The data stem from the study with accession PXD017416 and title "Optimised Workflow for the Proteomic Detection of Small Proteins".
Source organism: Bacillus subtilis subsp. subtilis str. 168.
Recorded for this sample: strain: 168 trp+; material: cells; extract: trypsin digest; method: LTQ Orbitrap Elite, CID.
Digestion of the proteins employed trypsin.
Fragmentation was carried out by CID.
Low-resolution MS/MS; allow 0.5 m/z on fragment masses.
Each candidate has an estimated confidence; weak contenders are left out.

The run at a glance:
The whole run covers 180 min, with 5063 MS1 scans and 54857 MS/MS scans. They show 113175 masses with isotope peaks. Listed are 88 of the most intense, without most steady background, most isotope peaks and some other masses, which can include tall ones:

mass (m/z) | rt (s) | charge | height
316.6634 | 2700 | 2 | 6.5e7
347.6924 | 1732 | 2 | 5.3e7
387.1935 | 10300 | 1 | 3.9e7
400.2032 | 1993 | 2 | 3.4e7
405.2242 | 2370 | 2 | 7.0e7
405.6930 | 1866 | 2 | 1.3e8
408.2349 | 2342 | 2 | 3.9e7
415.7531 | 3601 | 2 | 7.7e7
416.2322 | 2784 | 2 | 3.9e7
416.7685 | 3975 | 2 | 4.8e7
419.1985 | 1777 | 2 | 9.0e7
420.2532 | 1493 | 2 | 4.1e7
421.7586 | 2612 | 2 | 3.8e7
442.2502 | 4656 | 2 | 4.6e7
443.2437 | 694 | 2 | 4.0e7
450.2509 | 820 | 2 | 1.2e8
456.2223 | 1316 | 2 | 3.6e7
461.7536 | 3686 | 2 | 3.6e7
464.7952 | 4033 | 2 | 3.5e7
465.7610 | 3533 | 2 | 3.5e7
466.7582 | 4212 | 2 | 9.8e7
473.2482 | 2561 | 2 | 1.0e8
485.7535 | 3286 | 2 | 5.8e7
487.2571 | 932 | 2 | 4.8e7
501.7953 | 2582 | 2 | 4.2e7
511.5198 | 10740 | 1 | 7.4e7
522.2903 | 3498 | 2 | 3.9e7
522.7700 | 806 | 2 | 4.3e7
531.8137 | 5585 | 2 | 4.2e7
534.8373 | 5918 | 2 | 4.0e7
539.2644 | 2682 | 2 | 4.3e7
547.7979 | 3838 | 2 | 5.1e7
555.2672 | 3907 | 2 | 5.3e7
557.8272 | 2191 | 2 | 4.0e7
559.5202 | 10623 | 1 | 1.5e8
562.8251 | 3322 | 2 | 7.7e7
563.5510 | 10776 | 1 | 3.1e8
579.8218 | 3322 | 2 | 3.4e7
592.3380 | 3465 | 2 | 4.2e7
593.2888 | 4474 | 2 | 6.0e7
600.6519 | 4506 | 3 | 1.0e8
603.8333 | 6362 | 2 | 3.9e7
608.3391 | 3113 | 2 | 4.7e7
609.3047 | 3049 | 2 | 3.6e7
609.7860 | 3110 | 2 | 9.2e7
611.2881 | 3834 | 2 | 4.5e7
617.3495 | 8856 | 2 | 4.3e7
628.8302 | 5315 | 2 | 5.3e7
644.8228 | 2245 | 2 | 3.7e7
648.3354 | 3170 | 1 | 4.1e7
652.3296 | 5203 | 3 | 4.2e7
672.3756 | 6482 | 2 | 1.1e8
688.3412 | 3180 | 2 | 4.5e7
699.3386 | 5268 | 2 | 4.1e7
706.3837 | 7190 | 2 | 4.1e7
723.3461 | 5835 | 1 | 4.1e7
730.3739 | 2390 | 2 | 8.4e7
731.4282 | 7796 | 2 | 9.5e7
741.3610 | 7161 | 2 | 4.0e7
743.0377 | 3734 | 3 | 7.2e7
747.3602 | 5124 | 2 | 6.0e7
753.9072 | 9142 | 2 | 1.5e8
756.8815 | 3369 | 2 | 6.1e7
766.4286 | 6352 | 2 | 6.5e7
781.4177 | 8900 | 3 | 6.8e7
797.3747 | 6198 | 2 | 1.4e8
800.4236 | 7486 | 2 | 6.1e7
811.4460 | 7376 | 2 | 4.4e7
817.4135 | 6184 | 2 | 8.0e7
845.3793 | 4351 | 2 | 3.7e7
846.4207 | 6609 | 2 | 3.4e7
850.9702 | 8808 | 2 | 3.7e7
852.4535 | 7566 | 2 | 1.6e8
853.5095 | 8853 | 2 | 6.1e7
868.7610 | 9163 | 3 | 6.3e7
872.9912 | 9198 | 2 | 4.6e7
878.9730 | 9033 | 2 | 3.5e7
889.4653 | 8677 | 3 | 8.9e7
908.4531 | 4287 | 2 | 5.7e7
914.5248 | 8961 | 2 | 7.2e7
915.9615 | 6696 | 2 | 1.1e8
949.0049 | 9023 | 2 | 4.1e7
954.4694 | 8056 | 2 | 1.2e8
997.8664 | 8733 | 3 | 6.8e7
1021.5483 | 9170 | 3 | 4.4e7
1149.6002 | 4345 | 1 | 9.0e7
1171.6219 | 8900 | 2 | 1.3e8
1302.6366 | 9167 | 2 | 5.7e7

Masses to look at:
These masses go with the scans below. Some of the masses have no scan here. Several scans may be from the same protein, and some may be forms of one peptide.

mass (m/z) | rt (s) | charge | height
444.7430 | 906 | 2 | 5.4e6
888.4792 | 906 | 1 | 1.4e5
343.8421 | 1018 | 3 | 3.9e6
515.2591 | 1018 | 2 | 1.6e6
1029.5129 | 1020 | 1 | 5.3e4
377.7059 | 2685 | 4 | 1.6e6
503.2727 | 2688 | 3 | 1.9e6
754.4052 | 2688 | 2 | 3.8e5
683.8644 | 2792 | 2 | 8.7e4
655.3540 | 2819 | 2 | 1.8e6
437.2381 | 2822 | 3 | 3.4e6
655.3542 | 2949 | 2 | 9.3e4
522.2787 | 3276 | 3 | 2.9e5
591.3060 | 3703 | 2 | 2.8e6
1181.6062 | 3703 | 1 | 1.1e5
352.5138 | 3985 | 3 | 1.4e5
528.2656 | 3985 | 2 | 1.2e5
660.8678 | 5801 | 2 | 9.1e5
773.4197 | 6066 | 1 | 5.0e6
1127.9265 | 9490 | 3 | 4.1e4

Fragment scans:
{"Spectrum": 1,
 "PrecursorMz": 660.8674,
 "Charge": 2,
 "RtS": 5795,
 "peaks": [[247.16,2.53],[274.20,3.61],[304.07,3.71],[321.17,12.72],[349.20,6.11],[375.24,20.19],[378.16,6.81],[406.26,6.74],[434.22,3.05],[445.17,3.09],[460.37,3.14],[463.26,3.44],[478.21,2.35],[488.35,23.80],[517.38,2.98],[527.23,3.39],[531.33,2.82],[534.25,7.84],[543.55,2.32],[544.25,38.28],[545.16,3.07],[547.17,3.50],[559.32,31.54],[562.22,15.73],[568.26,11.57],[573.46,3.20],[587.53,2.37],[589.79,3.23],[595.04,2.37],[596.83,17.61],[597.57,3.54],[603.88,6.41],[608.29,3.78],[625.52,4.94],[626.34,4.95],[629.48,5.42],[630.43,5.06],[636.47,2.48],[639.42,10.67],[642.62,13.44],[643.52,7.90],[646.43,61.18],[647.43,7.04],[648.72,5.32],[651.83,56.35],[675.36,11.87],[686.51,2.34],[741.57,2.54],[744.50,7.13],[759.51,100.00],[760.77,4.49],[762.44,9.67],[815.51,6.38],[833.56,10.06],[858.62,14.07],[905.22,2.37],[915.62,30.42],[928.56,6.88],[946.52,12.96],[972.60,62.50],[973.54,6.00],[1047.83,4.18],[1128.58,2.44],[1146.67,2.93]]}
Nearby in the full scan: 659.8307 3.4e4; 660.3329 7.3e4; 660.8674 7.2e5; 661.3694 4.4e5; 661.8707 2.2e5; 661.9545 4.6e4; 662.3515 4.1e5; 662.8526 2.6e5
Suggested sequence: GAGYGGVLSALTVR
Assignment confidence: high, 99%
Explained peaks: y2+ 274.20 | y3+ 375.24 | y4+ 488.35 | y5+ 559.32 | y6+ 646.43 | y7+ 759.51 | y8+ 858.62 | y9+ 915.62 | y10+ 972.60 | y11++ 568.26 | y12++ 596.83 | b4+ 349.20 | b5+ 406.26 | b6+ 463.26 | b7+ 562.22 | b8+ 675.36 | b9+ 762.44 | b10+ 833.56 | b11+ 946.52 | b13+ 1146.67 | y6-NH3+ 629.48 | y7-H2O+ 741.57 | b6-H2O+ 445.17 | b7-H2O+ 544.25 | b10-H2O+ 815.51 | b11-H2O+ 928.56 | b13-H2O+ 1128.58 | a4+ 321.17 | a5+ 378.16 | a7+ 534.25 | parent-H2O++ 651.83 | b7-H2O+ 13C 545.16 | y10+ 13C 973.54

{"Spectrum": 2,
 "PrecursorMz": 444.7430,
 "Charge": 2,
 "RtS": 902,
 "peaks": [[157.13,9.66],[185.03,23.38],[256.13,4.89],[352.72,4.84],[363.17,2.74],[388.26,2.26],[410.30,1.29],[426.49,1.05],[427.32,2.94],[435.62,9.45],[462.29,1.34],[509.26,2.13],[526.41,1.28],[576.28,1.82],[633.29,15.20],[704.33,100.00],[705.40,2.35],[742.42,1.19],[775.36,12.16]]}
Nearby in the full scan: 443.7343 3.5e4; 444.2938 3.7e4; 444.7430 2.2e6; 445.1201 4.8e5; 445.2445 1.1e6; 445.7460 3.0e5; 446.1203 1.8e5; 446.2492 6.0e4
Suggested sequence: LAAGNVSEK
Assignment confidence: high, 99%
Explained peaks: y3+ 363.17 | y5+ 576.28 | y6+ 633.29 | y7+ 704.33 | y7++ 352.72 | y8+ 775.36 | y8++ 388.26 | b2+ 185.03 | b3+ 256.13 | b5+ 427.32 | b8+ 742.42 | b6-NH3+ 509.26 | a2+ 157.13 | parent-H2O++ 435.62 | y7+ 13C 705.40

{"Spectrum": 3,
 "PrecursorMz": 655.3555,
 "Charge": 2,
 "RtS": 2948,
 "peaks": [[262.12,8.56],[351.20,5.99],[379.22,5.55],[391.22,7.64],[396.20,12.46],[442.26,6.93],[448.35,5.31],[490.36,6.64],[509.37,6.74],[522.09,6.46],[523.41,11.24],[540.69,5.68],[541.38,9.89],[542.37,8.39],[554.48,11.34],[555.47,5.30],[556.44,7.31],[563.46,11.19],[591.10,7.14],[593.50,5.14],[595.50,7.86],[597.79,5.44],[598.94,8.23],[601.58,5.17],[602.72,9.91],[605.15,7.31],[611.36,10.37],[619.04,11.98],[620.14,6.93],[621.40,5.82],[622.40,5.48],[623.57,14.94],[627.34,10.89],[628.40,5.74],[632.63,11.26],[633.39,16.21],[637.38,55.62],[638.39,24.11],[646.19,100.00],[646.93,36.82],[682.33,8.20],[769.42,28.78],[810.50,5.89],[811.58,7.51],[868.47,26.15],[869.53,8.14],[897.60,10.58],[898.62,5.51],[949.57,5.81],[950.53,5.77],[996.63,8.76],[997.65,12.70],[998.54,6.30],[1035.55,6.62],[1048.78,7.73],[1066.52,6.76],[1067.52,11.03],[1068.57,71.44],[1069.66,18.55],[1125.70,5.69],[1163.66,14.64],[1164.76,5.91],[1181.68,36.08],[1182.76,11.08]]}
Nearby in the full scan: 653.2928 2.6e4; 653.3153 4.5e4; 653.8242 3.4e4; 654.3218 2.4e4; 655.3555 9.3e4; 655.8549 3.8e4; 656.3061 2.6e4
Suggested sequence: KIAEVSSFSVDK
Assignment confidence: high, 99%
Explained peaks: y2+ 262.12 | y4+ 448.35 | y5+ 595.50 | y6+ 682.33 | y7+ 769.42 | y8+ 868.47 | y9+ 997.65 | y10+ 1068.57 | y11+ 1181.68 | b4+ 442.26 | b5+ 541.38 | b6+ 628.40 | b9+ 949.57 | b11+ 1163.66 | b5-H2O+ 523.41 | b6-NH3+ 611.36 | parent-H2O++ 646.19 | y8+ 13C 869.53 | y9+ 13C 998.54 | y10+ 13C 1069.66 | b11+ 13C 1164.76 | y11+ 13C 1182.76

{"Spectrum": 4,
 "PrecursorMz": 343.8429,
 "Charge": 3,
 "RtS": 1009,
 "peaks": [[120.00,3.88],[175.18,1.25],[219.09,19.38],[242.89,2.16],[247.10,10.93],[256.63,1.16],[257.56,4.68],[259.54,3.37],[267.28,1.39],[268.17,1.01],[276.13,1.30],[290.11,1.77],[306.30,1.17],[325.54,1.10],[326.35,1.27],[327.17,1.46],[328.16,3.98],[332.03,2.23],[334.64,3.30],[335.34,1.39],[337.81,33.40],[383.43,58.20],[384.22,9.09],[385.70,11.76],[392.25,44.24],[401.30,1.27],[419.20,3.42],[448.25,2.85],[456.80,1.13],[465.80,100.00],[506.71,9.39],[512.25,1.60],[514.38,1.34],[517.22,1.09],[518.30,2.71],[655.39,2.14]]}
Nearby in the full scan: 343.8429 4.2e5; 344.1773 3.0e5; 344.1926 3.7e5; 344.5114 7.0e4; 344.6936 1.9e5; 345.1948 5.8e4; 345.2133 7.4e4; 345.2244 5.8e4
Suggested sequence: VFQHVEDR
Assignment confidence: high, 99%
Explained peaks: y3+ 419.20 | y4+ 518.30 | y4++ 259.54 | y5+ 655.39 | y5++ 328.16 | y6++ 392.25 | y7++ 465.80 | b2+ 247.10 | b4+ 512.25 | y6-H2O++ 383.43 | a2+ or y5+++ 219.09 | parent-H2O+++ 337.81 | immonium F 120.00

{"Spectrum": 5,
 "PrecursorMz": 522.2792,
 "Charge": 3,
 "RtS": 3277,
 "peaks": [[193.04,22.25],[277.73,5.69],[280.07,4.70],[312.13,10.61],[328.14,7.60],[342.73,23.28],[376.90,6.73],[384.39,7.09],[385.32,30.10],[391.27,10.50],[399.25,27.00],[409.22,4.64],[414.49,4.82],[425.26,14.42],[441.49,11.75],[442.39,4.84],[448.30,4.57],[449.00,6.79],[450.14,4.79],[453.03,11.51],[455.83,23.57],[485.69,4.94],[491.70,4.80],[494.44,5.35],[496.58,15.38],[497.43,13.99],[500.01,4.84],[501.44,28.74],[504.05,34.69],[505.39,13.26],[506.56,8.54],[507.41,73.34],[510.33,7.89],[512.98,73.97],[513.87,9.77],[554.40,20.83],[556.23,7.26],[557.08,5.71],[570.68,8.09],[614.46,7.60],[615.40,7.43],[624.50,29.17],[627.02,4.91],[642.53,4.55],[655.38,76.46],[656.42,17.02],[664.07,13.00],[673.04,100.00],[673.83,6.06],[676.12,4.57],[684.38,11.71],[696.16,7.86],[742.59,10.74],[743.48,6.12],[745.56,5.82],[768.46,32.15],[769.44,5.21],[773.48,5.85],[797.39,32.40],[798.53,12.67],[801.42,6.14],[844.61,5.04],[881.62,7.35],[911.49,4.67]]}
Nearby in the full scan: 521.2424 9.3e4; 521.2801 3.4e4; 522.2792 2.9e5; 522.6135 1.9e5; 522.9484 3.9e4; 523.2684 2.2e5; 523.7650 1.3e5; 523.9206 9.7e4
Suggested sequence: (cam)-YPTHQIITELHR
Assignment confidence: fairly high, 85%
Explained peaks: y2+ 312.13 | y3+ 425.26 | y4+ 554.40 | y4++ 277.73 | y5+ 655.38 | y6+ 768.46 | y7+ 881.62 | y7++ 441.49 | y8++ 505.39 | y10++ 624.50 | y11++ 673.04 | b4+ 556.23 | b5+ 684.38 | b5++ 342.73 | b6+ 797.39 | b6++ 399.25 | b7++ 455.83 | b9++ 570.68 | y11-H2O++ 664.07 | a1+ 193.04 | a3+ 391.27 | y5+ 13C 656.42 | y6+ 13C 769.44 | b6+ 13C 798.53

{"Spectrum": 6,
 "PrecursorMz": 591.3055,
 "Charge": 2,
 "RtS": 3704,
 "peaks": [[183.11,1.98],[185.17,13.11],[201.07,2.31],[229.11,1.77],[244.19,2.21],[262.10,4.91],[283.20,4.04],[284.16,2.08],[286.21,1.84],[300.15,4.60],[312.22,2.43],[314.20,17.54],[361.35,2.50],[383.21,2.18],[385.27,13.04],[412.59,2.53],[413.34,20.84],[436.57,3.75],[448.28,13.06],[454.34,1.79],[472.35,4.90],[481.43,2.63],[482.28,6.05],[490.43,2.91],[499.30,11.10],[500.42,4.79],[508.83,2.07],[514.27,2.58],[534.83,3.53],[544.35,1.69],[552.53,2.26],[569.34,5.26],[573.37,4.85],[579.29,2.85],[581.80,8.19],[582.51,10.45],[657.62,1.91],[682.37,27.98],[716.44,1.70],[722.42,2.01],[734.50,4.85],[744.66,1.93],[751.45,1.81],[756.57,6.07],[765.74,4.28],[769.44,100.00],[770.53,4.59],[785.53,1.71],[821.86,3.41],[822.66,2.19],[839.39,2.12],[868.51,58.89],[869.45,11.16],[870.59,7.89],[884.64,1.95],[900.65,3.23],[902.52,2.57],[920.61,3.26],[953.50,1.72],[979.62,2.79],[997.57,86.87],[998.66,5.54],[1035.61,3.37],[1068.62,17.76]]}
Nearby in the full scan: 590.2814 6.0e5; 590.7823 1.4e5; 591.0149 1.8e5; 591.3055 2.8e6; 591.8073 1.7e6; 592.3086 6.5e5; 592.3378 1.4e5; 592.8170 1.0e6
Compared with scan 3, this peptide measures about 128.10 Da lighter. Recurring here: that scan's y2+, y4+, y6+, y7+, y8+, y9+ and y10+. Moved by the same mass: scan 3's b4+ to 314.20 (b3+ here), b5+ to 413.34 (b4+ here), b11+ to 1035.61 (b10+ here).
Suggested sequence: IAEVSSFSVDK
Assignment confidence: high, 99%
Explained peaks: y2+ 262.10 | y3+ 361.35 | y4+ 448.28 | y6+ 682.37 | y7+ 769.44 | y8+ 868.51 | y9+ 997.57 | y9++ 499.30 | y10+ 1068.62 | y10++ 534.83 | b2+ 185.17 | b3+ 314.20 | b4+ 413.34 | b7+ 734.50 | b9+ 920.61 | b10+ 1035.61 | y2-H2O+ 244.19 | y7-H2O+ 751.45 | y9-H2O+ 979.62 | b5-H2O+ 482.28 | b6-H2O+ 569.34 | b7-H2O+ 716.44 | b9-H2O+ 902.52 | a3+ 286.21 | a5+ 472.35 | a4+ or y7++ 385.27 | parent-H2O++ 582.51 | y7+ 13C 770.53 | y8+ 13C 869.45 | y9+ 13C 998.66

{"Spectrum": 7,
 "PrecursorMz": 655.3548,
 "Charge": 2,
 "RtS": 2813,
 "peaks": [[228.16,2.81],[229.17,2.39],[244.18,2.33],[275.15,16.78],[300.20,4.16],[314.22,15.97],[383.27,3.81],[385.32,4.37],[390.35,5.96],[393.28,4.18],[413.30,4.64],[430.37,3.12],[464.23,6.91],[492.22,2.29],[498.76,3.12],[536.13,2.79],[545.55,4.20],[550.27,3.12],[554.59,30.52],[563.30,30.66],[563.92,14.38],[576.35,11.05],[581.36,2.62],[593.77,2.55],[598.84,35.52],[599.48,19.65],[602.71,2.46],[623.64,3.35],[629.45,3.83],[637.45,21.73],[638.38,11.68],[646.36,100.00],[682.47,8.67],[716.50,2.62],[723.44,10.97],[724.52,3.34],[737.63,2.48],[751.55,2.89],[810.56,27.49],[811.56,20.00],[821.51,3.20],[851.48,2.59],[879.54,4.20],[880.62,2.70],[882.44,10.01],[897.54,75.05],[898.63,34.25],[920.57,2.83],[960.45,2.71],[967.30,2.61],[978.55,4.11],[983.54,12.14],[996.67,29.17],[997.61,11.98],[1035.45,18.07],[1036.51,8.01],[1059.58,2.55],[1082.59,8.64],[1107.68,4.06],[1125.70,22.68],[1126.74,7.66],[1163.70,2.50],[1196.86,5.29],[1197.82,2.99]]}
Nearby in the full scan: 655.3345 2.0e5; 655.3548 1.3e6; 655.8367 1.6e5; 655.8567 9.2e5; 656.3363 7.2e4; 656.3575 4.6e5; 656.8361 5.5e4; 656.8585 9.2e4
Relative to scan 6, this peptide measures about 128.10 Da heavier. Shared peaks include scan 6's b3+, b4+, b9+ and b10+. Moved by the same mass: scan 6's y2+ to 390.35 (y3+ here), y4+ to 576.35 (y5+ here), y6+ to 810.56 (y7+ here), y7+ to 897.54 (y8+ here), y8+ to 996.67 (y9+ here).
Suggested sequence: IAEVSSFSVDKK
Assignment confidence: high, 99%
Explained peaks: y2+ 275.15 | y3+ 390.35 | y5+ 576.35 | y6+ 723.44 | y7+ 810.56 | y8+ 897.54 | y9+ 996.67 | y10+ 1125.70 | y10++ 563.30 | y11+ 1196.86 | y11++ 598.84 | b3+ 314.22 | b4+ 413.30 | b8+ 821.51 | b9+ 920.57 | b10+ 1035.45 | b11+ 1163.70 | y8-H2O+ 879.54 | y9-H2O+ 978.55 | y10-H2O+ 1107.68 | y10-H2O++ 554.59 | b7-H2O+ 716.50 | a4+ 385.32 | parent-H2O++ 646.36 | y6+ 13C 724.52 | y8+ 13C 898.63 | y9+ 13C 997.61 | b10+ 13C 1036.51 | y10+ 13C 1126.74 | y11+ 13C 1197.82

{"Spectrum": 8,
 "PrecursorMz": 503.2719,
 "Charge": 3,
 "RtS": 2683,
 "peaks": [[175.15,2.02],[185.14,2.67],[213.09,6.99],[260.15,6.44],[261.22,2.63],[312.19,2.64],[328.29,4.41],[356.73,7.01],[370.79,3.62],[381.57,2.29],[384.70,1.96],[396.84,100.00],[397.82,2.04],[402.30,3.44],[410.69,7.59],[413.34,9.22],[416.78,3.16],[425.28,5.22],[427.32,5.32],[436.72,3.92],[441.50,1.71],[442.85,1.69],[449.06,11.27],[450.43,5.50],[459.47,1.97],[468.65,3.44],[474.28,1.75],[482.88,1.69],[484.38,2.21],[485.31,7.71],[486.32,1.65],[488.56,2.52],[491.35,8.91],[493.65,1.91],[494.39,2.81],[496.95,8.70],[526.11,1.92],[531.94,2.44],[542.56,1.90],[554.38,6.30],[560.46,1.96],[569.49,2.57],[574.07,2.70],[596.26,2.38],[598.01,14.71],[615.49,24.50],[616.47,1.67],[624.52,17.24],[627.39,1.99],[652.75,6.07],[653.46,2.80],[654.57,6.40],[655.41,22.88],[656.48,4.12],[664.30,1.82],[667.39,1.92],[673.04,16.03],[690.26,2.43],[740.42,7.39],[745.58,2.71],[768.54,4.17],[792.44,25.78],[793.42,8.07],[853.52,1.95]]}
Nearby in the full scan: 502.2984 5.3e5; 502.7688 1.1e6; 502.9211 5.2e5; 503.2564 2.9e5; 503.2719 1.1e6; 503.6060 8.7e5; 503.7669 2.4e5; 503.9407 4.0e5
Compared with scan 5, this peptide measures about 57.02 Da lighter. Recurring here: scan 5's y2+, y3+, y4+, y5+, y6+, y10++ and y11++. Moved by the same mass, divided by the ion's charge: that scan's b6+ to 740.42, b6++ to 370.79, b7++ to 427.32.
Suggested sequence: YPTHQIITELHR
Assignment confidence: high, 99%
Explained peaks: y1+ 175.15 | y2+ 312.19 | y3+ 425.28 | y4+ 554.38 | y5+ 655.41 | y6+ 768.54 | y9++ 574.07 | y10++ 624.52 | y11++ 673.04 | y11+++ 449.06 | b6+ 740.42 | b6++ 370.79 | b7+ 853.52 | b7++ 427.32 | y10-H2O++ 615.49 | y5+ 13C 656.48

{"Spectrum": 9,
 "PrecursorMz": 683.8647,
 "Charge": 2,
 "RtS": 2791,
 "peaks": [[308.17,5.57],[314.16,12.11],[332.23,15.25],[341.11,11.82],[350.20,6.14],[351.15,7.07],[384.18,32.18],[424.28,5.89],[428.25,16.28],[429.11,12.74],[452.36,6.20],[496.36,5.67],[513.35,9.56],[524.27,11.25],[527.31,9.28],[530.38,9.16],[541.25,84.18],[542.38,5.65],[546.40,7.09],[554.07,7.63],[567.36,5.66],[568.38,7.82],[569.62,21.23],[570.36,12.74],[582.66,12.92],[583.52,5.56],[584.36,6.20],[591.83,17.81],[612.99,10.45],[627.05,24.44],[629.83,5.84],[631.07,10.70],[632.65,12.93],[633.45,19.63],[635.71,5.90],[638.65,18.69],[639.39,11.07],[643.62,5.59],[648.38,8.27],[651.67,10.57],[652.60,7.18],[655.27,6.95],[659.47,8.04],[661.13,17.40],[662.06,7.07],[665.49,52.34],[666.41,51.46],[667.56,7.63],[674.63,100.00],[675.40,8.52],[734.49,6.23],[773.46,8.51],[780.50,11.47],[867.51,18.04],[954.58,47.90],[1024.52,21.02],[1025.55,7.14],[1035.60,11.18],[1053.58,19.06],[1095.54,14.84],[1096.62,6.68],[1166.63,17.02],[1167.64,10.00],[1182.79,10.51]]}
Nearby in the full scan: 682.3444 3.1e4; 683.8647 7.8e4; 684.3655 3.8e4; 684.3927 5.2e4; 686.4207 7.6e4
Against scan 7, this peptide measures about 57.02 Da heavier. The peaks in common include scan 7's b3+. Shifted by that mass: that scan's y2+ to 332.23, y5+ to 633.45, y6+ to 780.50, y7+ to 867.51, y8+ to 954.58.
Suggested sequence: IAEVSSFSVDK(cam)K
Assignment confidence: medium, 65%
Not ruled out: IAEVSSFSVDKK(cam) [very low, 5%]
The doubt is over which residue is modified.
Explained peaks (best match): y2+ 332.23 | y4+ 546.40 | y5+ 633.45 | y6+ 780.50 | y7+ 867.51 | y8+ 954.58 | y9+ 1053.58 | y9++ 527.31 | y10++ 591.83 | b3+ 314.16 | b7+ 734.49 | b10+ or y9-H2O+ 1035.60 | parent-H2O++ 674.63

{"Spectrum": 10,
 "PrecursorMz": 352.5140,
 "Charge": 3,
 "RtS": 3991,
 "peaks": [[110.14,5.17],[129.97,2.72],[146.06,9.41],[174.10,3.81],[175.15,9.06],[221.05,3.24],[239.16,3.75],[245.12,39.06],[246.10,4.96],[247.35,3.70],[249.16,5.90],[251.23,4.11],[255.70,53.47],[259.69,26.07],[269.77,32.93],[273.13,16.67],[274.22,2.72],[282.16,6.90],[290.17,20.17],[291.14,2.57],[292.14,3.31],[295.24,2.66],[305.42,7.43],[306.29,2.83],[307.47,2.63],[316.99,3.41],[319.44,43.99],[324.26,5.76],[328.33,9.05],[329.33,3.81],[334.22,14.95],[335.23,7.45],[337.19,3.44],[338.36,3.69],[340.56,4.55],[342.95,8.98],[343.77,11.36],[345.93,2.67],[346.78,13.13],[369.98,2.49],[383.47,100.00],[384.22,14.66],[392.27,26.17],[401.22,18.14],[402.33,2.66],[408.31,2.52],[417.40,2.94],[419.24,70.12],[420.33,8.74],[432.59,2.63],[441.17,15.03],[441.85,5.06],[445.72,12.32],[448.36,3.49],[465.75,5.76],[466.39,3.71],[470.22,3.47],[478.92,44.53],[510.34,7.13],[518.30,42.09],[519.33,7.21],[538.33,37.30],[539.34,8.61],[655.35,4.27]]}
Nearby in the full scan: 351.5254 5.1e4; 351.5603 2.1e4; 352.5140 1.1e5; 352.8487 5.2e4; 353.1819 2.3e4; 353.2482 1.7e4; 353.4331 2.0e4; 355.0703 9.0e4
Relative to scan 4, this peptide measures about 26.01 Da heavier. Recurring here: that scan's y3+, y4+, y4++, y5+, y5++, y6++ and y7++. Shifted by that mass: that scan's b4+ to 538.33.
Suggested sequence: (+26)-VFQHVEDR
Assignment confidence: fairly high, 85%
Explained peaks: y1+ 175.15 | y2+ 290.17 | y3+ 419.24 | y4+ 518.30 | y4++ 259.69 | y5+ 655.35 | y5++ 328.33 | y6++ 392.27 | y7++ 465.75 | b3+ 401.22 | b4+ 538.33 | b4++ 269.77 | b5++ 319.44 | b7++ 441.17 | a2+ 245.12 | b2+ or y2-NH3+ 273.13 | parent-H2O+++ 346.78 | immonium H 110.14 | b3+ 13C 402.33 | y3+ 13C 420.33 | y4+ 13C 519.33 | b4+ 13C 539.34

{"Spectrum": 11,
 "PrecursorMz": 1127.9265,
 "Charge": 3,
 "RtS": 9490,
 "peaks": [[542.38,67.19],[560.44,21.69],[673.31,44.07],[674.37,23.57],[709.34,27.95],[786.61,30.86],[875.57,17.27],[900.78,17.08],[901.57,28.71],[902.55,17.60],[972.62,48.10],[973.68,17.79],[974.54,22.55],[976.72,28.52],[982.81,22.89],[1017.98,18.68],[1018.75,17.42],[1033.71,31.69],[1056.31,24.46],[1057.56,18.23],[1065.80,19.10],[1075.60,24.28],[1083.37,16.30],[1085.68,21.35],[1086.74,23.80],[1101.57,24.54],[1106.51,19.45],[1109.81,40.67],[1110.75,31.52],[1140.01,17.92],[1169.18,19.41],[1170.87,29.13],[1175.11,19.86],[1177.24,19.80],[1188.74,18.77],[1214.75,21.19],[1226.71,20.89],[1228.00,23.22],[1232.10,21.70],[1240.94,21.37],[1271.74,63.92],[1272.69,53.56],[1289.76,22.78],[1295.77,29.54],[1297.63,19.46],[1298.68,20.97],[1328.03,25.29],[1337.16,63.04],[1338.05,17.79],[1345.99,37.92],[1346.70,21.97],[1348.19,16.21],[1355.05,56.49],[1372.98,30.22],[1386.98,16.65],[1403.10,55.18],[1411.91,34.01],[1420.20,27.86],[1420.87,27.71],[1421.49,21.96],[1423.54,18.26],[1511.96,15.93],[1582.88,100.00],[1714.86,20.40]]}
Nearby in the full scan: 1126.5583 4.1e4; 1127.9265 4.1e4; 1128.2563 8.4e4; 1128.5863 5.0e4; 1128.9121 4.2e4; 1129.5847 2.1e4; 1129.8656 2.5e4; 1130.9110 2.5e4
Suggested sequence: none found

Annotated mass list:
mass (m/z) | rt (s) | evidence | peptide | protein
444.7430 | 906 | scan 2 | LAAGNVSEK | yjlD
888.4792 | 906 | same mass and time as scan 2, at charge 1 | LAAGNVSEK | yjlD
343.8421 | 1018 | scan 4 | VFQHVEDR | yjlD
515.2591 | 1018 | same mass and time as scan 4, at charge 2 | VFQHVEDR | yjlD
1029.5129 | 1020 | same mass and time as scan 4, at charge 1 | VFQHVEDR | yjlD
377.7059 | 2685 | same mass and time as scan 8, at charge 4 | YPTHQIITELHR | yjlD
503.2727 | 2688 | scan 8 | YPTHQIITELHR | yjlD
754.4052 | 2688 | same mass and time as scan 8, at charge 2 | YPTHQIITELHR | yjlD
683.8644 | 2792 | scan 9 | IAEVSSFSVDK(cam)K (uncertain) | yjlD, if the peptide is right
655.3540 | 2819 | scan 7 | IAEVSSFSVDKK | yjlD
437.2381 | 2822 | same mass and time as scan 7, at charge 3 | IAEVSSFSVDKK | yjlD
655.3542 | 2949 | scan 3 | KIAEVSSFSVDK | yjlD
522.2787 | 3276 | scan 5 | (cam)-YPTHQIITELHR | yjlD
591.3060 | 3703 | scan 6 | IAEVSSFSVDK | yjlD
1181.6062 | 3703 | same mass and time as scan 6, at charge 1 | IAEVSSFSVDK | yjlD
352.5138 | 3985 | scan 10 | (+26)-VFQHVEDR | yjlD
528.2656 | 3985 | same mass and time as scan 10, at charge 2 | (+26)-VFQHVEDR | yjlD
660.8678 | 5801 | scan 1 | GAGYGGVLSALTVR | yjlD
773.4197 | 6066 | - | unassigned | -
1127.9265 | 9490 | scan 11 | unassigned | -

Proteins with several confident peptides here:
- Scans 1, 2, 3, 4, 5, 6, 7, 8 and 10: 7 peptides of NADH dehydrogenase-like protein YjlD (yjlD, P80861). These scans cover residues 9-22, 38-58, 76-88 and 135-142 of its 392 residues. Scan 9 may belong here too.